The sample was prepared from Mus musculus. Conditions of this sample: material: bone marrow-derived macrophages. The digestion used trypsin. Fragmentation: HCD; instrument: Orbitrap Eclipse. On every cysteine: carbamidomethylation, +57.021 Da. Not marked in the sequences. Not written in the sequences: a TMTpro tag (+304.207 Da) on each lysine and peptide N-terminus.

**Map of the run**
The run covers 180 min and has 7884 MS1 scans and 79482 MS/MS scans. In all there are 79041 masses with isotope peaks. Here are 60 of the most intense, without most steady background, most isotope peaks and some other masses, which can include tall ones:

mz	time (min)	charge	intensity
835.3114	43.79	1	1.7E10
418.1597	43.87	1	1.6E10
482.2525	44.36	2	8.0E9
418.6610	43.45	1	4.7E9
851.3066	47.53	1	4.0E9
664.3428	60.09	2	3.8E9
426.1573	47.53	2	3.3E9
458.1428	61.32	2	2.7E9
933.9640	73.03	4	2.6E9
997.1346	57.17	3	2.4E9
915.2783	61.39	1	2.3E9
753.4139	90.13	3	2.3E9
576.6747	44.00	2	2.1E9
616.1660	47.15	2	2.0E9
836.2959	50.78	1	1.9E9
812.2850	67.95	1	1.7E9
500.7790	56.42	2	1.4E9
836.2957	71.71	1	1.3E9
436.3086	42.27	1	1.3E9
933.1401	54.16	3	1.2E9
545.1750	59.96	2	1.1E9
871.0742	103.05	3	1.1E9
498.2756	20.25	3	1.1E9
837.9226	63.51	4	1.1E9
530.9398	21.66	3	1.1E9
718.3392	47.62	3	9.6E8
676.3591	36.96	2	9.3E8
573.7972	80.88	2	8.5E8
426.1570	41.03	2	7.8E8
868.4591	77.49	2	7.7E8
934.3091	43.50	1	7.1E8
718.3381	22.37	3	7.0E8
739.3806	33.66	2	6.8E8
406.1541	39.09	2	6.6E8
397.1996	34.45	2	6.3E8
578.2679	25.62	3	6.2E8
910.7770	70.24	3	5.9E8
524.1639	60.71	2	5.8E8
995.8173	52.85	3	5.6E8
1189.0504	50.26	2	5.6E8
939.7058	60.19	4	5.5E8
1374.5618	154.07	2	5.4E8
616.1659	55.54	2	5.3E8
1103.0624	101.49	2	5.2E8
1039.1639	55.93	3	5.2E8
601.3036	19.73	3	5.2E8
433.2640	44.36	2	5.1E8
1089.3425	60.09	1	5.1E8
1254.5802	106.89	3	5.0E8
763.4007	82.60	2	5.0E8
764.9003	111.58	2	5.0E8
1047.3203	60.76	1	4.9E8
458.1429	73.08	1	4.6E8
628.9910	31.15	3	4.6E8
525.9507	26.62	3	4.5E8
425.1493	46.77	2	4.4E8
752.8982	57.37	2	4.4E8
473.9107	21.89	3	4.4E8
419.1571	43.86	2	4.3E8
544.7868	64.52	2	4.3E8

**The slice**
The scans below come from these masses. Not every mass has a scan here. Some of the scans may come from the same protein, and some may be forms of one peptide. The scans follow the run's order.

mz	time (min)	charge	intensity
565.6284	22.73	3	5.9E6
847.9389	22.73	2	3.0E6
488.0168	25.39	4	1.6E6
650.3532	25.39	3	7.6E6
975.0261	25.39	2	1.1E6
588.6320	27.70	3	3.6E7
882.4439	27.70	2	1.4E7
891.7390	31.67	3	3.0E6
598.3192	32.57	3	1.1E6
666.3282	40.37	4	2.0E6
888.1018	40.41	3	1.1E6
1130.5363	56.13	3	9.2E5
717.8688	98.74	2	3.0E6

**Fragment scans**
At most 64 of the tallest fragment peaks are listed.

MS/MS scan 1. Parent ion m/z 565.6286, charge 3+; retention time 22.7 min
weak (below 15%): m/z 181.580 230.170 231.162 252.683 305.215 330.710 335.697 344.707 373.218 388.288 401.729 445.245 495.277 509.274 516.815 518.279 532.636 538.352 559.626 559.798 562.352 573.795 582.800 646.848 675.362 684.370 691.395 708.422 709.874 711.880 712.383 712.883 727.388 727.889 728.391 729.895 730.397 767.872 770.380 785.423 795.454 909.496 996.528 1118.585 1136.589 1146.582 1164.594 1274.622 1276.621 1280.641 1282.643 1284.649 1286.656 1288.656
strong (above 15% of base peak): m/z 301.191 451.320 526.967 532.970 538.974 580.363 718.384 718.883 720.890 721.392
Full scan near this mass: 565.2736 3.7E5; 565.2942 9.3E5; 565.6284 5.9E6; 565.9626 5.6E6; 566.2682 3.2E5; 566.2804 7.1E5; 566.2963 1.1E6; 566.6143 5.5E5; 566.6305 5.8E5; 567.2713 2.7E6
Match: RAS(ph)SGGSQEK
Assignment confidence: 0.98
From: Lysine-specific demethylase 9 (Rsbn1, Q80T69)
Peak assignments:
m/z 451.32: y1+
m/z 580.36: y2+
m/z 708.42: y3+
m/z 795.45: y4+
m/z 909.50: y6+
m/z 996.53: y7+
m/z 231.16: b1++
m/z 562.35: y2-H2O+
m/z 691.40: y3-NH3+
m/z 1136.59: y9-H3PO4+
m/z 301.19: b3-H3PO4++
m/z 344.71: b4-H3PO4++
m/z 373.22: b5-H3PO4++
m/z 401.73: b6-H3PO4++
m/z 445.25: b7-H3PO4++
m/z 509.27: b8-H3PO4++
m/z 1146.58: b9-H3PO4+
m/z 573.80: b9-H3PO4++
m/z 532.97: precursor-H3PO4+++
m/z 559.63: precursor-H2O+++
m/z 305.22: intact tag

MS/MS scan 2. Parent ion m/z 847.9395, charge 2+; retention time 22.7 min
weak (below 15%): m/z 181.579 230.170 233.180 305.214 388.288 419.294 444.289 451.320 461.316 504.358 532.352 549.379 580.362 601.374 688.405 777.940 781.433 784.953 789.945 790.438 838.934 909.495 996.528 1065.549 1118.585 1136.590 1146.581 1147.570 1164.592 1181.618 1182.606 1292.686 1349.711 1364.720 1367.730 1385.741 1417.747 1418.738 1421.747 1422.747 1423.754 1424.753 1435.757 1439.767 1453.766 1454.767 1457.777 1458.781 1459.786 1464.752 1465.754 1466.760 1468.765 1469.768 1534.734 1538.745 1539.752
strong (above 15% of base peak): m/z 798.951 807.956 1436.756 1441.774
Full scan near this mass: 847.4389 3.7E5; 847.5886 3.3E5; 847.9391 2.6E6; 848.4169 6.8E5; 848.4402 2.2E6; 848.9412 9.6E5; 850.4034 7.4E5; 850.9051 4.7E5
Same neutral mass as scan 1, in a different charge state and at about the same time. Recurring here: scan 1's y1+, y2+, y6+ and y7+.
Match: RAS(ph)SGGSQEK
Assignment confidence: 0.95
From: Lysine-specific demethylase 9 (Rsbn1, Q80T69)
Peak assignments:
m/z 451.32: y1+
m/z 580.36: y2+
m/z 909.50: y6+
m/z 996.53: y7+
m/z 461.32: b1+
m/z 532.35: b2+
m/z 1065.55: y8-H3PO4+
m/z 1136.59: y9-H3PO4+
m/z 601.37: b3-H3PO4+
m/z 688.41: b4-H3PO4+
m/z 1146.58: b9-H3PO4+
m/z 504.36: a2+
m/z 798.95: precursor-H3PO4++
m/z 838.93: precursor-H2O++
m/z 305.21: intact tag

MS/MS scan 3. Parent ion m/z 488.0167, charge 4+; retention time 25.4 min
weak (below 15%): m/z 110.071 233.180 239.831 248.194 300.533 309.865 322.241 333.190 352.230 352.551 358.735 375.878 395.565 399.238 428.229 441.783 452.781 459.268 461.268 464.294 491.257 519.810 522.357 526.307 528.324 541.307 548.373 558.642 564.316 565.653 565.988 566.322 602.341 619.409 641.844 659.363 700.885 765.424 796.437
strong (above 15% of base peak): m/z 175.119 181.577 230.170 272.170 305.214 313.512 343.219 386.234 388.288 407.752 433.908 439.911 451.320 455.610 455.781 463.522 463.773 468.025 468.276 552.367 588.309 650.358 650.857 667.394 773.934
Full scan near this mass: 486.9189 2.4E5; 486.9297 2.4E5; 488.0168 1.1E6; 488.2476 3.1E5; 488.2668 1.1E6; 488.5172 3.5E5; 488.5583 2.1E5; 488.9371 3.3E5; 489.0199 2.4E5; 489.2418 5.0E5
Match: RQRS(ph)IQEDTK
Assignment confidence: 0.99
From: EH domain-binding protein 1 (Ehbp1, Q69ZW3)
Peak assignments:
m/z 451.32: y1+
m/z 552.37: y2+
m/z 667.39: y3+
m/z 796.44: y4+
m/z 428.23: b7+++
m/z 407.75: b4-H3PO4++
m/z 464.29: b5-H3PO4++
m/z 528.32: b6-H3PO4++
m/z 700.89: b9-H3PO4++
m/z 463.52: precursor-H3PO4++++
m/z 650.36: precursor+++
m/z 305.21: intact tag
m/z 463.77: precursor-H3PO4++++ 13C

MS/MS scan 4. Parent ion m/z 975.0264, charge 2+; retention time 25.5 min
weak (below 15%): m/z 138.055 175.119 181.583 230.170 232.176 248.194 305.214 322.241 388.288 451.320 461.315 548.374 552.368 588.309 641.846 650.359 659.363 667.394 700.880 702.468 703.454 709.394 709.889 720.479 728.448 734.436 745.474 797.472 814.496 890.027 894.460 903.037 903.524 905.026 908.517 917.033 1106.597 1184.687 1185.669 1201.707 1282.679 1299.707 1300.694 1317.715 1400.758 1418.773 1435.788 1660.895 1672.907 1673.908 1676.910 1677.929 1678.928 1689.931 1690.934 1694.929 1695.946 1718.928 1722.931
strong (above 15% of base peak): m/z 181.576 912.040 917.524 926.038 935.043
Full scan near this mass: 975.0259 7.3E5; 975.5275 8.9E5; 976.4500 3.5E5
The same neutral mass as scan 3, in a different charge state and at about the same time. The peaks in common include scan 3's y1+, y2+ and y3+.
Match: RQRS(ph)IQEDTK
Assignment confidence: 0.98
From: EH domain-binding protein 1 (Ehbp1, Q69ZW3)
Peak assignments:
m/z 451.32: y1+
m/z 552.37: y2+
m/z 667.39: y3+
m/z 461.32: b1+
m/z 745.47: b3+
m/z 1106.60: y7-H3PO4+
m/z 728.45: b3-NH3+
m/z 814.50: b4-H3PO4+
m/z 894.46: b4-H2O+
m/z 1184.69: b7-H3PO4+
m/z 1299.71: b8-H3PO4+
m/z 1400.76: b9-H3PO4+
m/z 700.88: b9-H3PO4++
m/z 926.04: precursor-H3PO4++
m/z 305.21: intact tag

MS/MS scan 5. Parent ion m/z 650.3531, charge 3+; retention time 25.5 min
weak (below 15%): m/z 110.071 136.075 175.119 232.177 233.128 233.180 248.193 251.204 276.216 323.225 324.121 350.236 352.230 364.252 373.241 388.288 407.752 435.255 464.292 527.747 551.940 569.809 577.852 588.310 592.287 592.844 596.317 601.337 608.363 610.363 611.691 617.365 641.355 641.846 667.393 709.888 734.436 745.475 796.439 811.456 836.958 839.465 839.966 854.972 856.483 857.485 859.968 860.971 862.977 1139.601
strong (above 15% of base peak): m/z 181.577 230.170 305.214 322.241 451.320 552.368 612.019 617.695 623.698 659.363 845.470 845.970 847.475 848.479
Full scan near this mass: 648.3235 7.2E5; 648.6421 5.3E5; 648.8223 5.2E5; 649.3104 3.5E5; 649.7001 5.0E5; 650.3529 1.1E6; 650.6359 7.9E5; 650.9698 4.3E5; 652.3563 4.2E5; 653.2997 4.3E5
The same neutral mass as scan 3, in a different charge state and at about the same time. The peaks in common include scan 3's y1+, y2+, y3+ and y4+.
Match: RQRS(ph)IQEDTK
Assignment confidence: 0.99
From: EH domain-binding protein 1 (Ehbp1, Q69ZW3)
Peak assignments:
m/z 451.32: y1+
m/z 552.37: y2+
m/z 667.39: y3+
m/z 796.44: y4+
m/z 745.48: b3+
m/z 373.24: b3++
m/z 407.75: b4-H3PO4++
m/z 464.29: b5-H3PO4++
m/z 592.84: b7-H3PO4++
m/z 617.70: precursor-H3PO4+++
m/z 305.21: intact tag

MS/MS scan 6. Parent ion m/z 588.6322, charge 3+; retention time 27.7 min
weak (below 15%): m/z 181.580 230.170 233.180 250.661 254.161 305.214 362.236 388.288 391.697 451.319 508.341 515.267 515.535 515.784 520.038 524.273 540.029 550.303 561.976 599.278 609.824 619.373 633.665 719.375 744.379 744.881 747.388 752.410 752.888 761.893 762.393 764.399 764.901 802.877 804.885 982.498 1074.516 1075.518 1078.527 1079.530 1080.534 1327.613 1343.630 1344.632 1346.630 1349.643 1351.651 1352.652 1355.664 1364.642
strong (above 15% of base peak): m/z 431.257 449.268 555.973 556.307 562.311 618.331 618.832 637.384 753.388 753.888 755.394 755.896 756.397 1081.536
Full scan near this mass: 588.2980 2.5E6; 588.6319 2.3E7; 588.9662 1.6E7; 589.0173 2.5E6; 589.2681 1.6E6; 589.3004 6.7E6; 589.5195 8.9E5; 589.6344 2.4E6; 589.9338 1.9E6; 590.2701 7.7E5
Match: GS(ph)PRTEDEGK
Assignment confidence: 0.99
From: Splicing regulatory glutamine/lysine-rich protein 1 (Srek1, Q8BZX4)
Peak assignments:
m/z 451.32: y1+
m/z 508.34: y2+
m/z 637.38: y3+
m/z 752.41: y4+
m/z 982.50: y6+
m/z 618.33: y8++
m/z 362.24: b1+
m/z 391.70: b4++
m/z 619.37: y3-H2O+
m/z 431.26: b2-H3PO4+
m/z 515.27: b7-H3PO4++
m/z 555.97: precursor-H3PO4+++
m/z 599.28: internal PRTED
m/z 305.21: intact tag
m/z 618.83: y8++ 13C

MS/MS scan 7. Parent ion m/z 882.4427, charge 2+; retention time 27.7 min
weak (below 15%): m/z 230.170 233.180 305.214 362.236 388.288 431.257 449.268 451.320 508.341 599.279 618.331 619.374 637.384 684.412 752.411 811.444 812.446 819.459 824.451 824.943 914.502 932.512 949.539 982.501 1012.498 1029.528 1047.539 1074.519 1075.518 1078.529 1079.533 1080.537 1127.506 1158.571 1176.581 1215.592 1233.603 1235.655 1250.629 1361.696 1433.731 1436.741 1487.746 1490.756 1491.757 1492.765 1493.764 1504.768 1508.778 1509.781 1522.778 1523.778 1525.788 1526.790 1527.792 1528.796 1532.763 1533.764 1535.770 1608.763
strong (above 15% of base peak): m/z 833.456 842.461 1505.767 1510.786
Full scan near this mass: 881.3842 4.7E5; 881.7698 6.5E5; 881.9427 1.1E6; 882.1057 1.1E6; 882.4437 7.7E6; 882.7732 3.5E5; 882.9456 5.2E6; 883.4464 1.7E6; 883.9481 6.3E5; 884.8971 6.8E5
The same neutral mass as scan 6, at another charge and at about the same time. Shared peaks include scan 6's b1+, y1+, y2+, y3+, y4+, y6+ and y8++.
Match: GS(ph)PRTEDEGK
Assignment confidence: 0.99
From: Splicing regulatory glutamine/lysine-rich protein 1 (Srek1, Q8BZX4)
Peak assignments:
m/z 451.32: y1+
m/z 508.34: y2+
m/z 637.38: y3+
m/z 752.41: y4+
m/z 982.50: y6+
m/z 1235.66: y8+
m/z 618.33: y8++
m/z 362.24: b1+
m/z 1127.51: b7+
m/z 619.37: y3-H2O+
m/z 431.26: b2-H3PO4+
m/z 684.41: b4-H3PO4+
m/z 914.50: b6-H3PO4+
m/z 1029.53: b7-H3PO4+
m/z 1158.57: b8-H3PO4+
m/z 1215.59: b9-H3PO4+
m/z 833.46: precursor-H3PO4++
m/z 599.28: internal PRTED
m/z 305.21: intact tag

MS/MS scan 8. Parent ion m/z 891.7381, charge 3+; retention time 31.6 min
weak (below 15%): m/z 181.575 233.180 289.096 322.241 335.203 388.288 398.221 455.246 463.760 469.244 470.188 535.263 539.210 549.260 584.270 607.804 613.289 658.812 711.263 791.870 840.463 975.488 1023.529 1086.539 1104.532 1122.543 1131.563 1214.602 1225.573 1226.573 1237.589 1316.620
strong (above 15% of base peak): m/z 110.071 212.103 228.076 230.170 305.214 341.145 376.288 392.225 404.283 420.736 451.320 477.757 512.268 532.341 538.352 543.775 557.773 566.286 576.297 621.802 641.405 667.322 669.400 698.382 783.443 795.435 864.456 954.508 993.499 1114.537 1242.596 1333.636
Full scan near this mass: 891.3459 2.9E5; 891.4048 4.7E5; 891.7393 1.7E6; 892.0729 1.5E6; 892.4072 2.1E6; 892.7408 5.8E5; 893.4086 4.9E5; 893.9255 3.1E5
Match: VQHNGNCQPNEES(ph)PCSK
Assignment confidence: 0.99
From: Splicing regulatory glutamine/lysine-rich protein 1 (Srek1, Q8BZX4)
Peak assignments:
m/z 451.32: y1+
m/z 538.35: y2+
m/z 698.38: y3+
m/z 795.44: y4+
m/z 398.22: y4++
m/z 404.28: b1+
m/z 532.34: b2+
m/z 669.40: b3+
m/z 335.20: b3++
m/z 783.44: b4+
m/z 392.23: b4++
m/z 840.46: b5+
m/z 420.74: b5++
m/z 954.51: b6+
m/z 477.76: b6++
m/z 1114.54: b7+
m/z 557.77: b7++
m/z 1242.60: b8+
m/z 621.80: b8++
m/z 791.87: b11++
m/z 864.46: y5-H3PO4+
m/z 993.50: y6-H3PO4+
m/z 1122.54: y7-H3PO4+
m/z 1333.64: y9-H3PO4+
m/z 667.32: y9-H3PO4++
m/z 469.24: b6-NH3++
m/z 549.26: b7-NH3++
m/z 1225.57: b8-NH3+
m/z 613.29: b8-NH3++
m/z 376.29: a1+
m/z 641.41: a3+
m/z 1086.54: a7+
m/z 1214.60: a8+
m/z 212.10: internal PN
m/z 289.10: internal CQ
m/z 341.15: internal PNE
m/z 470.19: internal PNEE
m/z 110.07: imm(H)
m/z 305.21: intact tag
m/z 1226.57: b8-NH3+ 13C

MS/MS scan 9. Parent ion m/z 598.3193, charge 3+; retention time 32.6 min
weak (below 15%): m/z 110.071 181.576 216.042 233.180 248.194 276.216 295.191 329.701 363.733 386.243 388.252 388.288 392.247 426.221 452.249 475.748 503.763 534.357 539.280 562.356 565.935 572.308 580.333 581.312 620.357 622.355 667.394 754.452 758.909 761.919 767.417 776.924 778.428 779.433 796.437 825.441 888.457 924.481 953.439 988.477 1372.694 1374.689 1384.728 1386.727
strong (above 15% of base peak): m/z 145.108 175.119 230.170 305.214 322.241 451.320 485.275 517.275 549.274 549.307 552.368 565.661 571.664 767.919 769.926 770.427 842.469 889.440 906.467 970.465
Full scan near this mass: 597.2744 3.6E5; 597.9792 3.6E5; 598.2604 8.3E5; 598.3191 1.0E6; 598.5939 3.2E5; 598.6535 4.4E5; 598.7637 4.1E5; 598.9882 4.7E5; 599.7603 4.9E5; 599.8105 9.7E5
Compared with scan 5, this peptide measures about 156.10 Da lighter. The peaks in common include scan 5's y1+, y2+, y3+ and y4+. Shifted by that mass, divided by the ion's charge: that scan's b3++ to 295.19 (b2++ here).
Match: QRS(ph)IQEDTK
Assignment confidence: 0.99
From: EH domain-binding protein 1 (Ehbp1, Q69ZW3)
Peak assignments:
m/z 451.32: y1+
m/z 552.37: y2+
m/z 667.39: y3+
m/z 796.44: y4+
m/z 295.19: b2++
m/z 534.36: y2-H2O+
m/z 778.43: y4-H2O+
m/z 329.70: b3-H3PO4++
m/z 386.24: b4-H3PO4++
m/z 572.31: b7-H3PO4++
m/z 565.66: precursor-H3PO4+++
m/z 305.21: intact tag

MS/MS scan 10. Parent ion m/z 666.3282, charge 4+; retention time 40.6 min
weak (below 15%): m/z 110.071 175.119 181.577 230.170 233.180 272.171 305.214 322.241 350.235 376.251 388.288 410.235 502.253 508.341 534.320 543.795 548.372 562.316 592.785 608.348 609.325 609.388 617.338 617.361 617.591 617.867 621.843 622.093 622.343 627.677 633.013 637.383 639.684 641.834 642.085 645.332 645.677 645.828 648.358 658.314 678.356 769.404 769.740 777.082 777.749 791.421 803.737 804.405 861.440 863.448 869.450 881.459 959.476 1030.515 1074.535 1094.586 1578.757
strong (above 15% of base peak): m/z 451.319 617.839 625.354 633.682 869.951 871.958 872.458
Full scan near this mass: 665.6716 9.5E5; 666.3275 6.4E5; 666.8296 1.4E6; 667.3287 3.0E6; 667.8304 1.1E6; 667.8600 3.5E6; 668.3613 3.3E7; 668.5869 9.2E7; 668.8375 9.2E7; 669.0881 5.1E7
Against scan 6, the neutral mass is about 898.41 Da heavier. Shared peaks include that scan's y1+, y2+ and y3+.
Match: AADEKGS(ph)PRT(ph)EDEGK
Assignment confidence: 0.85
From: Splicing regulatory glutamine/lysine-rich protein 1 (Srek1, Q8BZX4)
Peak assignments:
m/z 451.32: y1+
m/z 508.34: y2+
m/z 637.38: y3+
m/z 881.46: y5+
m/z 658.31: y8++
m/z 376.25: b1+
m/z 562.32: b3+
m/z 863.45: y5-H2O+
m/z 609.33: y8-H3PO4++
m/z 625.35: b7-H3PO4++
m/z 534.32: a3+
m/z 641.83: precursor-H3PO4++++
m/z 305.21: intact tag
m/z 642.09: precursor-H3PO4++++ 13C

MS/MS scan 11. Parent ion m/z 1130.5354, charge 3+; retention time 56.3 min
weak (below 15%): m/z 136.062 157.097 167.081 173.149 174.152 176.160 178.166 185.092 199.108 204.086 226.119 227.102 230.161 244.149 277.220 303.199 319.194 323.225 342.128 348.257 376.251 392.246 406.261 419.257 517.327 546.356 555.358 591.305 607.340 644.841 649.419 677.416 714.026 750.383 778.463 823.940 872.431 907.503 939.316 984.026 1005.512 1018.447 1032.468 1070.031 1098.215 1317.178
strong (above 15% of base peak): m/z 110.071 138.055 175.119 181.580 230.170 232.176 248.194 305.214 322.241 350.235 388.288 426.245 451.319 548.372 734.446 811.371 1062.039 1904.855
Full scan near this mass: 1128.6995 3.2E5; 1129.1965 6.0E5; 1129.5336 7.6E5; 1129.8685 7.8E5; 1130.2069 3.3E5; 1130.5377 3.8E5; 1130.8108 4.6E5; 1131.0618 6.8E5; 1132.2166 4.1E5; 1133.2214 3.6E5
Match: no reliable match

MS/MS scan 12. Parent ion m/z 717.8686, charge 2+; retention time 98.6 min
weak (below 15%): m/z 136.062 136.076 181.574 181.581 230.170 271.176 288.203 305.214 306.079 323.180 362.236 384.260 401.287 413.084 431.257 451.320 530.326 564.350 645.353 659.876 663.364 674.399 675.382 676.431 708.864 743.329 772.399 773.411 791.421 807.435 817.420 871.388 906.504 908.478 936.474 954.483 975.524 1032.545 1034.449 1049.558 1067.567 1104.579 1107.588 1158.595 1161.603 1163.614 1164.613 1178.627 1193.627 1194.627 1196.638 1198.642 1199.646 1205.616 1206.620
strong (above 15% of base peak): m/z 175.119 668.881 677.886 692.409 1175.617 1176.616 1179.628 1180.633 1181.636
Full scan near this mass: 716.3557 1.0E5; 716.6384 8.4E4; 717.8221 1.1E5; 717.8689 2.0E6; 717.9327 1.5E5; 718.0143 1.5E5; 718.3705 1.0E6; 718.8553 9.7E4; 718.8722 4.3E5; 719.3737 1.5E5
Match: GS(ph)VDQYLLR
Assignment confidence: 0.99
From: E3 ubiquitin-protein ligase RNF169 (Rnf169, E9Q7F2)
Peak assignments:
m/z 175.12: y1+
m/z 288.20: y2+
m/z 401.29: y3+
m/z 564.35: y4+
m/z 692.41: y5+
m/z 807.44: y6+
m/z 906.50: y7+
m/z 362.24: b1+
m/z 743.33: b4+
m/z 871.39: b5+
m/z 1034.45: b6+
m/z 271.18: y2-NH3+
m/z 384.26: y3-NH3+
m/z 675.38: y5-NH3+
m/z 975.52: y8-H3PO4+
m/z 431.26: b2-H3PO4+
m/z 530.33: b3-H3PO4+
m/z 645.35: b4-H3PO4+
m/z 773.41: b5-H3PO4+
m/z 936.47: b6-H3PO4+
m/z 1049.56: b7-H3PO4+
m/z 668.88: precursor-H3PO4++
m/z 708.86: precursor-H2O++
m/z 136.08: imm(Y)
m/z 305.21: intact tag

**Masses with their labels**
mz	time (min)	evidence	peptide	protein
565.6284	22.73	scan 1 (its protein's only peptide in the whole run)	RAS(ph)SGGSQEK	Rsbn1 (rests on one peptide)
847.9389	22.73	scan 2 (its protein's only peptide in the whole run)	RAS(ph)SGGSQEK	Rsbn1 (rests on one peptide)
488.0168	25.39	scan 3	RQRS(ph)IQEDTK	Ehbp1
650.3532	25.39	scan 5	RQRS(ph)IQEDTK	Ehbp1
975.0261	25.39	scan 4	RQRS(ph)IQEDTK	Ehbp1
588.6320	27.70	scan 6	GS(ph)PRTEDEGK	Srek1
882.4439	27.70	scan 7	GS(ph)PRTEDEGK	Srek1
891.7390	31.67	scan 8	VQHNGNCQPNEES(ph)PCSK	Srek1
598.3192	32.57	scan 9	QRS(ph)IQEDTK	Ehbp1
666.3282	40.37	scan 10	AADEKGS(ph)PRT(ph)EDEGK	Srek1
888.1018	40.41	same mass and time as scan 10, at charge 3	AADEKGS(ph)PRT(ph)EDEGK	Srek1
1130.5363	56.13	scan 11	unlabelled	-
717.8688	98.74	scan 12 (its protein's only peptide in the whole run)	GS(ph)VDQYLLR	Rnf169 (rests on one peptide)

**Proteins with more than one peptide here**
- Scans 3, 4, 5 and 9: 2 peptides of EH domain-binding protein 1 (Ehbp1, Q69ZW3). These scans cover residues 1035-1044 of its 1231 residues.
- Scans 6, 7, 8 and 10: 3 peptides of Splicing regulatory glutamine/lysine-rich protein 1 (Srek1, Q8BZX4). These scans cover residues 459-490 of its 494 residues.